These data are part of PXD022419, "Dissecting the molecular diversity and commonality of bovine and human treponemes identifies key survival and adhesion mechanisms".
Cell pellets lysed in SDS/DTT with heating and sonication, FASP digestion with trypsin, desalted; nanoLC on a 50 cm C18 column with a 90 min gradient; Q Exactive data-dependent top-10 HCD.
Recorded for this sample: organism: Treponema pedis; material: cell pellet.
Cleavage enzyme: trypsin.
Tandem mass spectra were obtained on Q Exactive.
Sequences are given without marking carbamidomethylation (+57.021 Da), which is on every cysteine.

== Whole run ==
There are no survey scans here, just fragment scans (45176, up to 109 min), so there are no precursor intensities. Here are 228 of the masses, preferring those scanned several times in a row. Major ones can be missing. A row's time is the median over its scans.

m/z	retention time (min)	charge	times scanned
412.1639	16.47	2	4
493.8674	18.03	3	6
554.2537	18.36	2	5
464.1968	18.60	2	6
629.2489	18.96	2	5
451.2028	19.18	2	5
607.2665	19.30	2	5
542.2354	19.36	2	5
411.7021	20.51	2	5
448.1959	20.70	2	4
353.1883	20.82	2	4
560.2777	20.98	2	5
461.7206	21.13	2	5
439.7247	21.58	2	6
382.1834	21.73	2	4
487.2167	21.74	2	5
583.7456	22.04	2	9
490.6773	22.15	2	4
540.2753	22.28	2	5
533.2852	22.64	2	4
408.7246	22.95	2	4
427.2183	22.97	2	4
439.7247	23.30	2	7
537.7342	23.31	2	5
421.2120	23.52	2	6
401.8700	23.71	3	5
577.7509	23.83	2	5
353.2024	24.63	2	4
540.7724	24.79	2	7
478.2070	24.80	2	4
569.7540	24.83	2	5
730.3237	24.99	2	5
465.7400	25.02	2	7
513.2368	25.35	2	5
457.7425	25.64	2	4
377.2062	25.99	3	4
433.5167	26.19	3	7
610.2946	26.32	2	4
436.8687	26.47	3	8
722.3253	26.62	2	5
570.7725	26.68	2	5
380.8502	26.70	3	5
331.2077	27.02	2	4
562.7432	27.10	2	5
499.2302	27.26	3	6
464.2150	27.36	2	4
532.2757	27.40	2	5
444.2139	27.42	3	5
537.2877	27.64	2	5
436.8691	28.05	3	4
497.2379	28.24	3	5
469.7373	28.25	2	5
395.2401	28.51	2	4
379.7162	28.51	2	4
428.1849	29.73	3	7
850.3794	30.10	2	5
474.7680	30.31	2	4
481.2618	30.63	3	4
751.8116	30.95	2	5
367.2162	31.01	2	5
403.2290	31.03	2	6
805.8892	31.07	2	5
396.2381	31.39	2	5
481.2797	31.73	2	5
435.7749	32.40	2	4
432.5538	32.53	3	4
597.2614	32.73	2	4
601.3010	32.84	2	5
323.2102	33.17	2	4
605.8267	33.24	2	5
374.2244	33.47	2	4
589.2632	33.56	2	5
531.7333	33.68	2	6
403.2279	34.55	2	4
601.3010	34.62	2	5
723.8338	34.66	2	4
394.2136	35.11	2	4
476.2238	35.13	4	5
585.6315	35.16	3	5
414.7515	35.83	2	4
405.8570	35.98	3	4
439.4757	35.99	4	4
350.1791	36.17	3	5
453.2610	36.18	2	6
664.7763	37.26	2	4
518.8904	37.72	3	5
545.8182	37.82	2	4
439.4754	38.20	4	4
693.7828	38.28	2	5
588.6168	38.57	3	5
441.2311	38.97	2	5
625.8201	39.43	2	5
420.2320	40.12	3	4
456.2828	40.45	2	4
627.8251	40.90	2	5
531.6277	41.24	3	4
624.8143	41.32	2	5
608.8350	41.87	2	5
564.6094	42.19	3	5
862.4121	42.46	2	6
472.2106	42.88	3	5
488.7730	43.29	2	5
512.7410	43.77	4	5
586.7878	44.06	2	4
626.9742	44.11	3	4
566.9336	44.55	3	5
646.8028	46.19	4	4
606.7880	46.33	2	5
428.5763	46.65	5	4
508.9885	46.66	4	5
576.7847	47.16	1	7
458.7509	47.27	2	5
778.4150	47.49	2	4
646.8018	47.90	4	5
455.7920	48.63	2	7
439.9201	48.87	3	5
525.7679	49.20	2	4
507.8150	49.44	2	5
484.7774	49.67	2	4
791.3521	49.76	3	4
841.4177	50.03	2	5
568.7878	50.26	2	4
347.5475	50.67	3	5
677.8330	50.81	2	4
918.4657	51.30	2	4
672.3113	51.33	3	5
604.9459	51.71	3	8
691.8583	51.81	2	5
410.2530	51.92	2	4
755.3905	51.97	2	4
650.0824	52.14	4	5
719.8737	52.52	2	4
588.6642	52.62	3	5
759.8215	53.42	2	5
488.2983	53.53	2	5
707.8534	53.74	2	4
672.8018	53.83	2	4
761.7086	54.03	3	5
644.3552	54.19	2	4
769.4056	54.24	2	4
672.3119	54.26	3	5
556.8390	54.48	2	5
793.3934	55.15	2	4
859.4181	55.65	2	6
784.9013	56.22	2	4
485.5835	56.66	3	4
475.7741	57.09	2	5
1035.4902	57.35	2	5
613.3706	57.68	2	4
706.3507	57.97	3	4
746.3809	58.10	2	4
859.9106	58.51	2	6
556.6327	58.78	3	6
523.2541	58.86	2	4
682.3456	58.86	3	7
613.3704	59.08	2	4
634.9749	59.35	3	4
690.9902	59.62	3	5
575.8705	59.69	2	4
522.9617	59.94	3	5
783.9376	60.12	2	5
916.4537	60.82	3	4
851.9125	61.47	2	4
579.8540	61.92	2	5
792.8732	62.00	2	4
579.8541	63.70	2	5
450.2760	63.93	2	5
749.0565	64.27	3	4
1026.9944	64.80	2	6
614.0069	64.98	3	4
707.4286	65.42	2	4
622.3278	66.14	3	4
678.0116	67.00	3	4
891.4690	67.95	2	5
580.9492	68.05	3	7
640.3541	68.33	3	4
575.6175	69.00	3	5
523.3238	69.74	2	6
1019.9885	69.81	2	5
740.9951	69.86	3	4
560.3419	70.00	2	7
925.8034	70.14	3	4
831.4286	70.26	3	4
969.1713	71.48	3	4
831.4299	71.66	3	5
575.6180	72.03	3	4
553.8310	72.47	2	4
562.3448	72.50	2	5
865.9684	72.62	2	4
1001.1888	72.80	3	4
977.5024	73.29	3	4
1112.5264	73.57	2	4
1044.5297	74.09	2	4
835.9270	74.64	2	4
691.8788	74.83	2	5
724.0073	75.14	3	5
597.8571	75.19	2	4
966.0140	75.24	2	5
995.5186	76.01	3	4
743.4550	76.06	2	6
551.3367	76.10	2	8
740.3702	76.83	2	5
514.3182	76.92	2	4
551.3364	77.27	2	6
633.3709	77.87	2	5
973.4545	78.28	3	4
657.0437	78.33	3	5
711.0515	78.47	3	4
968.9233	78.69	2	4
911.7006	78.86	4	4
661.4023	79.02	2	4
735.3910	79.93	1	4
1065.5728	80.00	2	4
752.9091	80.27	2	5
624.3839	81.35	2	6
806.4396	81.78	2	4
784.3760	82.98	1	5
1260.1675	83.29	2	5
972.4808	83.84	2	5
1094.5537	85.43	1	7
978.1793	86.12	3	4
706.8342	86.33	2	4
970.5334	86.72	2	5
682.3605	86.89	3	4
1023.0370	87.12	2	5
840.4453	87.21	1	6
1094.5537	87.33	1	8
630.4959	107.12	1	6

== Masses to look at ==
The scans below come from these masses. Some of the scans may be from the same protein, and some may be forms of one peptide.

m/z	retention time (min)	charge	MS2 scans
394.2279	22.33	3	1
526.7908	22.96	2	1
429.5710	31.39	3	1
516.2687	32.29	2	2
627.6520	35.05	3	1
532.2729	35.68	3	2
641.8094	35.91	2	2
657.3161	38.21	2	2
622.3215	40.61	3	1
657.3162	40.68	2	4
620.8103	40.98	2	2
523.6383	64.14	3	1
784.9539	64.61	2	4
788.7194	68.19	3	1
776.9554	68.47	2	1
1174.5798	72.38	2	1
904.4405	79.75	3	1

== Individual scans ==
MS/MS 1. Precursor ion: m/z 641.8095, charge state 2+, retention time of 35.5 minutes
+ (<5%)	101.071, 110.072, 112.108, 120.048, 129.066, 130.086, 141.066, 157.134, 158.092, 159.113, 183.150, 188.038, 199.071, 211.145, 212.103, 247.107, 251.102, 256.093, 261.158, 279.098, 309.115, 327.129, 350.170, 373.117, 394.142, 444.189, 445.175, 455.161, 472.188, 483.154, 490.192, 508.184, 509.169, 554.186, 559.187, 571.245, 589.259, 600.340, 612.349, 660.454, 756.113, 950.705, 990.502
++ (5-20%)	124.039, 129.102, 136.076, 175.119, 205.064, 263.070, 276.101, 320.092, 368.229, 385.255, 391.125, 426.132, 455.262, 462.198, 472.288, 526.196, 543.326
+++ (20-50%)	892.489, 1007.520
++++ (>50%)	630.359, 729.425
Peak identities:
175.119  y1
385.255  y3
472.288  y4
543.326  y5
630.359  y6
729.425  y7
892.489  y8
1007.520  y9
129.066  b2
276.101  b3
391.125  b4
554.186  b5
158.092  y1-NH3
368.229  y3-NH3
455.262  y4-NH3
612.349  y6-H2O
212.103  b3-CH4SO
327.129  b4-CH4SO
373.117  b4-H2O
490.192  b5-CH4SO
589.259  b6-CH4SO
101.071  a2
526.196  a5
183.150  internal-PL-CO
205.064  internal-GM[Oxidation]
211.145  internal-PL
251.102  internal-DY-CO
263.070  internal-M[Oxidation]D
279.098  internal-DY
320.092  internal-GM[Oxidation]D
350.170  internal-YVS
426.132  internal-M[Oxidation]DY
483.154  internal-GM[Oxidation]DY
136.076  imm. Y
Putative peptide: AGM[Oxidation]DYVSASPLR
P(correct): 55%
Runners-up: SGMDYVSASPLR (45%)
From: Pyruvate, phosphate dikinase (ppdK, S6A7V9, Treponema pedis), if the peptide is right

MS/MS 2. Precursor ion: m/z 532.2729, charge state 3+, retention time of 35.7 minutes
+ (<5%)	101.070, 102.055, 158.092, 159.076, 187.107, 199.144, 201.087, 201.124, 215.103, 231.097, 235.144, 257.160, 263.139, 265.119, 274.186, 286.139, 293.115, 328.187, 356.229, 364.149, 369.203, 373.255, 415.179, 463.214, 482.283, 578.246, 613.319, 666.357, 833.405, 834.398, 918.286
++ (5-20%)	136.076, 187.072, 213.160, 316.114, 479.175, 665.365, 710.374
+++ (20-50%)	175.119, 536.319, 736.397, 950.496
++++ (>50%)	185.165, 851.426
Peak identities:
175.119  y1
369.203  y3
482.283  y4
613.319  y5
710.374  y6
158.092  y1-NH3
201.124  a2
101.070  imm. Q
102.055  imm. E
Putative peptide: VEQLTEANPMLGHR
P(correct): 90%
From: Pyruvate, phosphate dikinase (ppdK, S6A7V9, Treponema pedis)
Likely interfering peptide: IVDAEYVVR/2 at m/z 532.29, with b2 213.160, y2 274.186, b3 328.187, y3 373.255, y4 536.319, y5 665.365, y6 736.397, y7 851.426, y8 950.496

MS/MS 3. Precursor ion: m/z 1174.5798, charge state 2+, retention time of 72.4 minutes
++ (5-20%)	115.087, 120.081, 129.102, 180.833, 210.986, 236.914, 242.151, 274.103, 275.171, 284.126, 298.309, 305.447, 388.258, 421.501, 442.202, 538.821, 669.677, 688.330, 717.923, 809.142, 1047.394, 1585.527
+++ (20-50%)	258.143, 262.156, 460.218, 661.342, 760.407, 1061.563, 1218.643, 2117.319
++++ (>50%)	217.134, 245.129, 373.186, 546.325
Peak identities:
275.171  y2
388.258  y3
546.325  y5
661.342  y6
760.407  y7
1061.563  y10
284.126  b3
129.102  y1-H2O
258.143  y2-NH3
274.103  internal-DSA
373.186  internal-PFQ
460.218  internal-PFQS
688.330  internal-PFQSLD
120.081  imm. F
Putative peptide: ADPFQSLDQEGVGMLVDSAIQK
P(correct): 90%
From: Pyruvate, phosphate dikinase (ppdK, S6A7V9, Treponema pedis)

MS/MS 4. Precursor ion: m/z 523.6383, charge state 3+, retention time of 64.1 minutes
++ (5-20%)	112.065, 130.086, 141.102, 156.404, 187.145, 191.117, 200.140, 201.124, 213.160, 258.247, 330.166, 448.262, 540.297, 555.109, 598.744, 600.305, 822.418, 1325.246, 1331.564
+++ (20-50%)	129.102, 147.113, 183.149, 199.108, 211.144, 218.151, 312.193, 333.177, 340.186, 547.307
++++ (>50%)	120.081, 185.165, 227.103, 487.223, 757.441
Peak identities:
147.113  y1
218.151  y2
333.177  y3
547.307  y5
757.441  y7
213.160  b2
129.102  y1-H2O
130.086  y1-NH3
200.140  y2-H2O
201.124  y2-NH3
185.165  a2
312.193  internal-PLT
330.166  internal-TID
340.186  internal-LPE
487.223  internal-PEIM[Oxidation]
600.305  internal-PEIM[Oxidation]I
Putative peptide: VLPEIM[Oxidation]IPLTIDAK
P(correct): 90%
From: Pyruvate, phosphate dikinase (ppdK, S6A7V9, Treponema pedis)

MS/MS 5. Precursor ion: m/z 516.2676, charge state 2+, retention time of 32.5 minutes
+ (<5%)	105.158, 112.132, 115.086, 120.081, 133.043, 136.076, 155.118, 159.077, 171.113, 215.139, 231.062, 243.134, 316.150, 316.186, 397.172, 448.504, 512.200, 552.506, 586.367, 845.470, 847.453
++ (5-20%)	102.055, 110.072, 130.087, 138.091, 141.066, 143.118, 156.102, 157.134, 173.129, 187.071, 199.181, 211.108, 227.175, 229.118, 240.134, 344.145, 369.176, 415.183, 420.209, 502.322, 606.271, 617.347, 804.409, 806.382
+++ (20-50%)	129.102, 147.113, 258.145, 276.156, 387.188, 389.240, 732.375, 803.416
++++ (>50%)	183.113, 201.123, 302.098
Peak identities:
147.113  y1
276.156  y2
389.240  y3
502.322  y4
617.347  y5
732.375  y6
803.416  y7
229.118  b2
415.183  b4
129.102  y1-H2O
130.087  y1-NH3
258.145  y2-H2O
211.108  b2-H2O
397.172  b4-H2O
512.200  b5-H2O
102.055  a1
201.123  a2
387.188  a4
143.118  internal-VA-CO
159.077  internal-AD-CO
171.113  internal-VA
187.071  internal-AD
199.181  internal-II-CO
215.139  internal-IE-CO
227.175  internal-II
231.062  internal-DD
243.134  internal-IE
302.098  internal-ADD
344.145  internal-DDI
Putative peptide: EVADDIIEK
P(correct): 99%
From: Pyruvate, phosphate dikinase (ppdK, S6A7V9, Treponema pedis)

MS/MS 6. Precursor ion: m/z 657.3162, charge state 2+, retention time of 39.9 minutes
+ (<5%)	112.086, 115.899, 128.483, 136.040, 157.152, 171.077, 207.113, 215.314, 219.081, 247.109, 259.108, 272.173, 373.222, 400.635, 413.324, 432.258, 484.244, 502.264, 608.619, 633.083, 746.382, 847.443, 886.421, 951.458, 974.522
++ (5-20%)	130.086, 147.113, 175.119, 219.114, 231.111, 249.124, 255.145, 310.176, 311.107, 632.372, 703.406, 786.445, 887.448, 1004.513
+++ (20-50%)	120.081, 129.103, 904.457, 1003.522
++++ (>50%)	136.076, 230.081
Peak identities:
175.119  y1
272.173  y2
373.222  y3
502.264  y4
746.382  y6
847.443  y7
904.457  y8
1003.522  y9
311.107  b2
255.145  y2-NH3
247.109  b2-CH4SO
112.086  imm. R-NH3
136.076  imm. Y
Putative peptide: YM[Oxidation]VGTMIETPR
P(correct): 99%
From: Pyruvate, phosphate dikinase (ppdK, S6A7V9, Treponema pedis)

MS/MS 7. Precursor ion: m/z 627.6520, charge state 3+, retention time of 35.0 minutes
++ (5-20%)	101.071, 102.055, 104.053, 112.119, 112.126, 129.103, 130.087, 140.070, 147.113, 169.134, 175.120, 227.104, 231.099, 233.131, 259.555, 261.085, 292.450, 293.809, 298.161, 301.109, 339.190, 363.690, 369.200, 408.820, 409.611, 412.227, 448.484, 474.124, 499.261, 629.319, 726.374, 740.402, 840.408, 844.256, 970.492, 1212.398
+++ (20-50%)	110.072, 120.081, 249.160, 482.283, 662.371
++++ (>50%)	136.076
Compared with scan 2, the neutral mass is about 286.14 Da heavier. Shared peaks include scan 2's y1, y3 and y4.
Peak identities:
175.120  y1
369.200  y3
482.283  y4
629.319  y5
726.374  y6
363.690  y6^2+
840.408  y7
499.261  b4
740.402  b6
970.492  b8
233.131  y4-NH3^2+
662.371  y6-CH4SO
412.227  b7-H2O^2+
101.071  imm. Q
102.055  imm. E
104.053  imm. M
110.072  imm. H
Putative peptide: NRVEQLTEANPM[Oxidation]LGHR
P(correct): 99%
From: Pyruvate, phosphate dikinase (ppdK, S6A7V9, Treponema pedis)

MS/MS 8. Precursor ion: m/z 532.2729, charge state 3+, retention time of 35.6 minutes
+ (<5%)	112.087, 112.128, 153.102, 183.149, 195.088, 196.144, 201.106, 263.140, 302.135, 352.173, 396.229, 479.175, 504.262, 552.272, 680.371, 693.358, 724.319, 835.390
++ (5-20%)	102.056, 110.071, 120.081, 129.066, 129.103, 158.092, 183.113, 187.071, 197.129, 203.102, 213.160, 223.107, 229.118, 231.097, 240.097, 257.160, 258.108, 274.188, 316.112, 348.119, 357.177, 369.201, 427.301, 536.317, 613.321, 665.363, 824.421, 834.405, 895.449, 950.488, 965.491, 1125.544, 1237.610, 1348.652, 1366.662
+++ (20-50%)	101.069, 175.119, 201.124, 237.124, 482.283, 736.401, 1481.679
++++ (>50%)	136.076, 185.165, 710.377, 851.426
Same precursor as scan 2 and at about the same time. Shared peaks include scan 2's y1, y3, y4, y5 and y6.
Peak identities:
175.119  y1
369.201  y3
482.283  y4
613.321  y5
710.377  y6
824.421  y7
895.449  y8
1125.544  y10
229.118  b2
357.177  b3
158.092  y1-NH3
352.173  y3-NH3
693.358  y6-NH3
201.124  a2
302.135  internal-TEA
102.056  imm. E
110.071  imm. H
112.087  imm. R-NH3
Putative peptide: VEQLTEANPMLGHR
P(correct): 99%
From: Pyruvate, phosphate dikinase (ppdK, S6A7V9, Treponema pedis)
Likely interfering peptide: IVDAEYVVR/2 at m/z 532.29, with b2 213.160, y2 274.188, y4 536.317, y5 665.363, y6 736.401, y7 851.426, y8 950.488

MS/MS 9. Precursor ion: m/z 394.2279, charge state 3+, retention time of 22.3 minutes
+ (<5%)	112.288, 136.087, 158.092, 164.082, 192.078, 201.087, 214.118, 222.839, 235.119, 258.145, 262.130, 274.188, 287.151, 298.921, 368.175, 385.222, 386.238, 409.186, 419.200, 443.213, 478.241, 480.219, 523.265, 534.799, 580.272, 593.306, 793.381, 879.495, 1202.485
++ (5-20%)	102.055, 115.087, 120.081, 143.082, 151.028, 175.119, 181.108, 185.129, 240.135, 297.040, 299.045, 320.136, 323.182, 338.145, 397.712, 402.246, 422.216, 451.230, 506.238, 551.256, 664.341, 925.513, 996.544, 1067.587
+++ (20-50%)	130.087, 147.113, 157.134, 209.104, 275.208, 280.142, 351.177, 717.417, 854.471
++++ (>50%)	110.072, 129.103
Peak identities:
147.113  y1
275.208  y2
717.417  y6
854.471  y7
925.513  y8
996.544  y9
1067.587  y10
185.129  b2
664.341  b7
129.103  y1-H2O
130.087  y1-NH3
386.238  y3-H2O
157.134  a2
115.087  internal-AA-CO
143.082  internal-AA
181.108  internal-AH-CO
201.087  internal-AE
209.104  internal-AH
214.118  internal-AAA
240.135  internal-EK-H2O
258.145  internal-EK
280.142  internal-AAH
320.136  internal-HAE-H2O
338.145  internal-HAE
351.177  internal-AAAH
409.186  internal-AHAE
443.213  internal-AEIE
451.230  internal-HAEI
102.055  imm. E
110.072  imm. H
Putative peptide: LAAAHAEIEKK
P(correct): 99%
From: Pyruvate, phosphate dikinase (ppdK, S6A7V9, Treponema pedis)

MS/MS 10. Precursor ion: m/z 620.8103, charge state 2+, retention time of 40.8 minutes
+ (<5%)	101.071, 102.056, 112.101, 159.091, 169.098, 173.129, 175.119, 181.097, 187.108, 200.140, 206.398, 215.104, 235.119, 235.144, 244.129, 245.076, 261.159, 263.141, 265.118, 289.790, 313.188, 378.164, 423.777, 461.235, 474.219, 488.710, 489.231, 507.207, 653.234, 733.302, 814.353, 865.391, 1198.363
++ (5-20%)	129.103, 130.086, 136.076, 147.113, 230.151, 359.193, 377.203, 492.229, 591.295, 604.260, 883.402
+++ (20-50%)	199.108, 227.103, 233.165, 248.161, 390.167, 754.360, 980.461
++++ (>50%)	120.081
Peak identities:
147.113  y1
248.161  y2
377.203  y3
492.229  y4
591.295  y5
754.360  y6
883.402  y7
980.461  y8
261.159  b2
129.103  y1-H2O
130.086  y1-NH3
230.151  y2-H2O
359.193  y3-H2O
474.219  y4-H2O
865.391  y7-H2O
233.165  a2
187.108  internal-VD-CO
199.108  internal-PE-CO
215.104  internal-VD
227.103  internal-PE
235.144  internal-YV-CO
245.076  internal-DE
263.141  internal-YV
378.164  internal-YVD
390.167  internal-PEY
489.231  internal-PEYV
507.207  internal-EYVD
604.260  internal-PEYVD
733.302  internal-PEYVDE
102.056  imm. E
120.081  imm. F
136.076  imm. Y
Putative peptide: FLPEYVDETK
P(correct): 99%
From: Pyruvate, phosphate dikinase (ppdK, S6A7V9, Treponema pedis)

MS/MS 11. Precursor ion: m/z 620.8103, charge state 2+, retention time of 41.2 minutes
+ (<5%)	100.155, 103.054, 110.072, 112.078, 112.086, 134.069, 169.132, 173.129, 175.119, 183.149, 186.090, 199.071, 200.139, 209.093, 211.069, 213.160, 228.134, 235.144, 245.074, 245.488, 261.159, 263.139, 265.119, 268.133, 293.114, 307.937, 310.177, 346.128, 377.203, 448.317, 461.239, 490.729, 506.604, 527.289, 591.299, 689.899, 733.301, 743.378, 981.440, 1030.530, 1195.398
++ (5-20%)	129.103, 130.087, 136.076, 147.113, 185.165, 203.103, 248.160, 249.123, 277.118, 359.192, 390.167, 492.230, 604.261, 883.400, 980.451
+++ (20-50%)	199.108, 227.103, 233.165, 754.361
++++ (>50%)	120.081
The same precursor as scan 10 and at about the same time. Shared peaks include that scan's y1, y2, y3, y4, y5, y6, y7 and y8.
Peak identities:
147.113  y1
248.160  y2
377.203  y3
492.230  y4
591.299  y5
754.361  y6
883.400  y7
980.451  y8
490.729  y8^2+
261.159  b2
129.103  y1-H2O
130.087  y1-NH3
359.192  y3-H2O
233.165  a2
199.108  internal-PE-CO
209.093  internal-PE-H2O
227.103  internal-PE
235.144  internal-YV-CO
263.139  internal-YV
265.119  internal-EY-CO
293.114  internal-EY
390.167  internal-PEY
604.261  internal-PEYVD
733.301  internal-PEYVDE
120.081  imm. F
136.076  imm. Y
Putative peptide: FLPEYVDETK
P(correct): 99%
From: Pyruvate, phosphate dikinase (ppdK, S6A7V9, Treponema pedis)

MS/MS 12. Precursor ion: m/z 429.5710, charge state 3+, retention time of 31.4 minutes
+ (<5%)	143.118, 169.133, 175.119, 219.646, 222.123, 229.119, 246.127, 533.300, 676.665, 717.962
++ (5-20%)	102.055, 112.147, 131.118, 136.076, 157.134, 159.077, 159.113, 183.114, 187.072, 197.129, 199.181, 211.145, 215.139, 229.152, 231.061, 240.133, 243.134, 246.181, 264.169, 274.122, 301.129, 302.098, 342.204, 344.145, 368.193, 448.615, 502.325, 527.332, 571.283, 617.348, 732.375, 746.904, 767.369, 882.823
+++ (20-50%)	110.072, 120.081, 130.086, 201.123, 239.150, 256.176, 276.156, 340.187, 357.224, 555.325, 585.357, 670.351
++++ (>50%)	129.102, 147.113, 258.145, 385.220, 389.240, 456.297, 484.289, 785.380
Relative to scan 5, this peptide measures about 255.17 Da heavier. Shared peaks include that scan's y1, y2, y3, y4, y5 and y6. Shifted by that mass: that scan's b2 to 484.289 (b4 here), b4 to 670.351 (b6 here).
Peak identities:
147.113  y1
276.156  y2
389.240  y3
502.325  y4
617.348  y5
732.375  y6
256.176  b2
385.220  b3
484.289  b4
555.325  b5
670.351  b6
785.380  b7
129.102  y1-H2O
130.086  y1-NH3
258.145  y2-H2O
239.150  b2-NH3
368.193  b3-NH3
767.369  b7-H2O
357.224  a3
456.297  a4
527.332  a5
159.077  internal-AD-CO
187.072  internal-AD
201.123  internal-EV-CO
215.139  internal-IE-CO
229.119  internal-EV
231.061  internal-DD
243.134  internal-IE
302.098  internal-ADD
342.204  internal-DII
344.145  internal-DDI
102.055  imm. E
Putative peptide: VREVADDIIEK
P(correct): 99%
From: Pyruvate, phosphate dikinase (ppdK, S6A7V9, Treponema pedis)

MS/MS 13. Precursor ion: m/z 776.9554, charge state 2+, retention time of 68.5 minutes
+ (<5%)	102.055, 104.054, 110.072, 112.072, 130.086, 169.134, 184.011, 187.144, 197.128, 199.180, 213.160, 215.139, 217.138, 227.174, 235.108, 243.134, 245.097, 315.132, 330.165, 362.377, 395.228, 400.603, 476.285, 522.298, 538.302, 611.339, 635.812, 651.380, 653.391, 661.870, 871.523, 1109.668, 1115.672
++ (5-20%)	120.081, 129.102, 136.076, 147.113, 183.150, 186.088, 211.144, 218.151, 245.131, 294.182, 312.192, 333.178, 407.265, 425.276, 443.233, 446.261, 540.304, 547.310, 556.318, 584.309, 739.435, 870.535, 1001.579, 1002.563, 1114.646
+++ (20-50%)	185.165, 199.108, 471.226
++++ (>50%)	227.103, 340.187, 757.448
Relative to scan 4, this peptide measures about 16.00 Da lighter. Recurring here: that scan's b2, y1, y2, y3, y5 and y7.
Peak identities:
147.113  y1
218.151  y2
333.178  y3
446.261  y4
547.310  y5
757.448  y7
870.535  y8
1001.579  y9
1114.646  y10
213.160  b2
129.102  y1-H2O
130.086  y1-NH3
739.435  y7-H2O
661.870  y12-H2O^2+
185.165  a2
294.182  internal-PLT-H2O
312.192  internal-PLT
330.165  internal-TID
340.187  internal-LPE
425.276  internal-IPLT
471.226  internal-PEIM
540.304  internal-PLTID
584.309  internal-PEIMI
611.339  internal-PLTIDA
102.055  imm. E
104.054  imm. M
Putative peptide: VLPEIMIPLTIDAK
P(correct): 99%
From: Pyruvate, phosphate dikinase (ppdK, S6A7V9, Treponema pedis)

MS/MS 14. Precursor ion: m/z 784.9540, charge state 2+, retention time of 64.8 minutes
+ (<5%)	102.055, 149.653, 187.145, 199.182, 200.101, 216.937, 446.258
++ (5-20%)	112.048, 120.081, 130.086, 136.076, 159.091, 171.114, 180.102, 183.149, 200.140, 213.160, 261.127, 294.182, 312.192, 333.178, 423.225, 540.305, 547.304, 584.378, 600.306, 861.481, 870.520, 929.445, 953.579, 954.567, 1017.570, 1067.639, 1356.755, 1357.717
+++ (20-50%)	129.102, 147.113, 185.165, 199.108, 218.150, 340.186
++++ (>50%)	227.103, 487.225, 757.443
The same neutral mass as scan 4, in a different charge state. Recurring here: that scan's b2, y1, y2, y3, y5 and y7.
Peak identities:
147.113  y1
218.150  y2
333.178  y3
446.258  y4
547.304  y5
757.443  y7
870.520  y8
1017.570  y9
1356.755  y12
213.160  b2
129.102  y1-H2O
130.086  y1-NH3
200.140  y2-H2O
185.165  a2
294.182  internal-PLT-H2O
312.192  internal-PLT
340.186  internal-LPE
487.225  internal-PEIM[Oxidation]
540.305  internal-PLTID
600.306  internal-PEIM[Oxidation]I
102.055  imm. E
Putative peptide: VLPEIM[Oxidation]IPLTIDAK
P(correct): 99%
From: Pyruvate, phosphate dikinase (ppdK, S6A7V9, Treponema pedis)

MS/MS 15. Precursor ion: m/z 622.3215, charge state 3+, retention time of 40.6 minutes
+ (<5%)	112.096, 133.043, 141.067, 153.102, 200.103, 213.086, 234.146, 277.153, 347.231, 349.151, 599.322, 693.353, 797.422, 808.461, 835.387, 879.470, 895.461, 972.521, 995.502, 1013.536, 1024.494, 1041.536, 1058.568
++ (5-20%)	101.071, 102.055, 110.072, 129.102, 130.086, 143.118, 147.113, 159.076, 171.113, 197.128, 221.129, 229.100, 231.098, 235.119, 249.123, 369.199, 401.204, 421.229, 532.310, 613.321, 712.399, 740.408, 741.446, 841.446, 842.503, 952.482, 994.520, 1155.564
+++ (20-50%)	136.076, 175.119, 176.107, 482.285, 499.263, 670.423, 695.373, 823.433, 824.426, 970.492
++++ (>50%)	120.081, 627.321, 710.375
Relative to scan 7, the neutral mass is about 15.99 Da lighter. The peaks in common include that scan's b4, b6, b8, y1, y3 and y4. Moved by the same mass: scan 7's y5 to 613.321, y6 to 710.375, y7 to 824.426.
Peak identities:
175.119  y1
369.199  y3
482.285  y4
613.321  y5
710.375  y6
824.426  y7
895.461  y8
1024.494  y9
499.263  b4
627.321  b5
740.408  b6
841.446  b7
421.229  b7^2+
970.492  b8
1041.536  b9
1155.564  b10
693.353  y6-NH3
823.433  b7-H2O
952.482  b8-H2O
599.322  a5
1013.536  a9
143.118  internal-LG-CO
171.113  internal-LG
213.086  internal-TE-H2O
229.100  internal-PM
231.098  internal-TE
101.071  imm. Q
102.055  imm. E
110.072  imm. H
Putative peptide: NRVEQLTEANPMLGHR
P(correct): 98%
From: Pyruvate, phosphate dikinase (ppdK, S6A7V9, Treponema pedis)

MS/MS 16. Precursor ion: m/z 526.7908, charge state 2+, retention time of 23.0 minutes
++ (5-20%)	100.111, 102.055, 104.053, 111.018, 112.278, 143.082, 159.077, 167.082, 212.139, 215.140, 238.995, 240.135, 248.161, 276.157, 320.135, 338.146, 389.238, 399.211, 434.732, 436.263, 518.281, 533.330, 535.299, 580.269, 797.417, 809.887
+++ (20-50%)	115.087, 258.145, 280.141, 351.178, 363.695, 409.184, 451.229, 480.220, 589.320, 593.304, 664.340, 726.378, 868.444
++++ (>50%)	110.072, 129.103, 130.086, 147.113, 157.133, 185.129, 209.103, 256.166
Compared with scan 9, the neutral mass is about 128.09 Da lighter. The peaks in common include that scan's b2, b7 and y1. Moved by the same mass: scan 9's y6 to 589.320 (y5 here), y7 to 726.378 (y6 here), y8 to 797.417 (y7 here), y9 to 868.444 (y8 here).
Peak identities:
147.113  y1
276.157  y2
389.238  y3
518.281  y4
589.320  y5
726.378  y6
363.695  y6^2+
797.417  y7
399.211  y7^2+
868.444  y8
434.732  y8^2+
185.129  b2
256.166  b3
535.299  b6
664.340  b7
129.103  y1-H2O
130.086  y1-NH3
258.145  y2-H2O
157.133  a2
115.087  internal-AA-CO
143.082  internal-AA
209.103  internal-AH
280.141  internal-AAH
320.135  internal-HAE-H2O
338.146  internal-HAE
351.178  internal-AAAH
409.184  internal-AHAE
451.229  internal-HAEI
102.055  imm. E
110.072  imm. H
Putative peptide: LAAAHAEIEK
P(correct): 99%
From: Pyruvate, phosphate dikinase (ppdK, S6A7V9, Treponema pedis)

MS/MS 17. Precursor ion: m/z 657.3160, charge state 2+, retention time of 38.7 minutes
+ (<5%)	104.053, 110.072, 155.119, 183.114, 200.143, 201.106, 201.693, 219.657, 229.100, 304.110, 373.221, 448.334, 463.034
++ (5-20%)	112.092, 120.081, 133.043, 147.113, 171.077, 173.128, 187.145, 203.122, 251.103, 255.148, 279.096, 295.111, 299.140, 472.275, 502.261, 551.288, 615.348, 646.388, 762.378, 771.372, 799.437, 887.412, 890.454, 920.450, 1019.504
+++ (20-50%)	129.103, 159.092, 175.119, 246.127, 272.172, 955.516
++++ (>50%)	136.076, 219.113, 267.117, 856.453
The same precursor as scan 6. A modification may sit on another residue here, which would move the fragments between the two sites. Recurring here: scan 6's y1, y2, y3 and y4.
Peak identities:
175.119  y1
272.172  y2
373.221  y3
502.261  y4
615.348  y5
762.378  y6
920.450  y8
1019.504  y9
295.111  b2
255.148  y2-NH3
856.453  y8-CH4SO
955.516  y9-CH4SO
267.117  a2
104.053  imm. M
136.076  imm. Y
Putative peptide: YMVGTM[Oxidation]IETPR
P(correct): 99%
From: Pyruvate, phosphate dikinase (ppdK, S6A7V9, Treponema pedis)

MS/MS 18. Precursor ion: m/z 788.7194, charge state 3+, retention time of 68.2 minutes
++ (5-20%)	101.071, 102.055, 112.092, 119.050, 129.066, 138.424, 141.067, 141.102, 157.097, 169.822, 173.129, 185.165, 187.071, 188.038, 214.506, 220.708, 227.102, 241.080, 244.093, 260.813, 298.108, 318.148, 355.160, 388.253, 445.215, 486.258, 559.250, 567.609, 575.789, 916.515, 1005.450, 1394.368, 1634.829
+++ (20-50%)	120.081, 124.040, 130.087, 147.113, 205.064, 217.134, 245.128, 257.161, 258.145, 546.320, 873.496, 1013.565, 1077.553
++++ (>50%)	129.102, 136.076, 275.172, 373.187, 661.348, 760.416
Against scan 3, this peptide measures about 15.99 Da heavier. Shared peaks include scan 3's y2, y3, y5, y6 and y7. Shifted by that mass: that scan's y10 to 1077.553.
Peak identities:
147.113  y1
275.172  y2
388.253  y3
546.320  y5
661.348  y6
760.416  y7
873.496  y8
1077.553  y10
187.071  b2
559.250  b5
129.102  y1-H2O
130.087  y1-NH3
257.161  y2-H2O
258.145  y2-NH3
318.148  internal-GM[Oxidation]L
373.187  internal-PFQ
101.071  imm. Q
102.055  imm. E
120.081  imm. F
Putative peptide: ADPFQSLDQEGVGM[Oxidation]LVDSAIQK
P(correct): 90%
From: Pyruvate, phosphate dikinase (ppdK, S6A7V9, Treponema pedis)

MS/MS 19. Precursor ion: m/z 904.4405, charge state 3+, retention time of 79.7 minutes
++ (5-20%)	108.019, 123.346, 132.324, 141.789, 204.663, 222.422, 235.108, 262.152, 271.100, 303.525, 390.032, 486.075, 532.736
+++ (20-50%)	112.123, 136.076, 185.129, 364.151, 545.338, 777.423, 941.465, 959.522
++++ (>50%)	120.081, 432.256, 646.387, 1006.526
Peak identities:
262.152  y2
432.256  y4
545.338  y5
646.387  y6
777.423  y7
1006.526  y9
185.129  b2
235.108  internal-YA
364.151  internal-AEY
120.081  imm. F
136.076  imm. Y
Putative peptide: IAEYAEFFSFGTNDLTQMTIGISR
P(correct): 45%
Runners-up: IAEYAEFFSFGTNDLTQMTLGISR (45%)
From: Pyruvate, phosphate dikinase (ppdK, S6A7V9, Treponema pedis)

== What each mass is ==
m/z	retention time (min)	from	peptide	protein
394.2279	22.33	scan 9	LAAAHAEIEKK	ppdK
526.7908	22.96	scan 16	LAAAHAEIEK	ppdK
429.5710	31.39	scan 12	VREVADDIIEK	ppdK
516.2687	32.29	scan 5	EVADDIIEK	ppdK
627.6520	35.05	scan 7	NRVEQLTEANPM[Oxidation]LGHR	ppdK
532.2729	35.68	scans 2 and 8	VEQLTEANPMLGHR	ppdK
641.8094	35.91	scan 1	AGM[Oxidation]DYVSASPLR (uncertain)	ppdK, if the peptide is right
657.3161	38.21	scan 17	YMVGTM[Oxidation]IETPR	ppdK
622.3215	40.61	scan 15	NRVEQLTEANPMLGHR	ppdK
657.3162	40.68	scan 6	YM[Oxidation]VGTMIETPR	ppdK
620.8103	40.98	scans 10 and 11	FLPEYVDETK	ppdK
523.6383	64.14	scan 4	VLPEIM[Oxidation]IPLTIDAK	ppdK
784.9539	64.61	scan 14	VLPEIM[Oxidation]IPLTIDAK	ppdK
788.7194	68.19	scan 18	ADPFQSLDQEGVGM[Oxidation]LVDSAIQK	ppdK
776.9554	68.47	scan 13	VLPEIMIPLTIDAK	ppdK
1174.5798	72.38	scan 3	ADPFQSLDQEGVGMLVDSAIQK	ppdK
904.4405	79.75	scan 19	IAEYAEFFSFGTNDLTQMTIGISR (I or L uncertain)	ppdK

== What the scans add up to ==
- Scans 2, 3, 4, 5, 6, 7, 8, 9, 10, 11, 12, 13, 14, 15, 16, 17, 18 and 19: 11 peptides of Pyruvate, phosphate dikinase (ppdK, S6A7V9, Treponema pedis). These scans cover residues 668-683, 716-729, 738-748, 757-767, 775-798, 804-813, 819-840 and 886-896 of its 939 residues. Scan 1 may belong here too.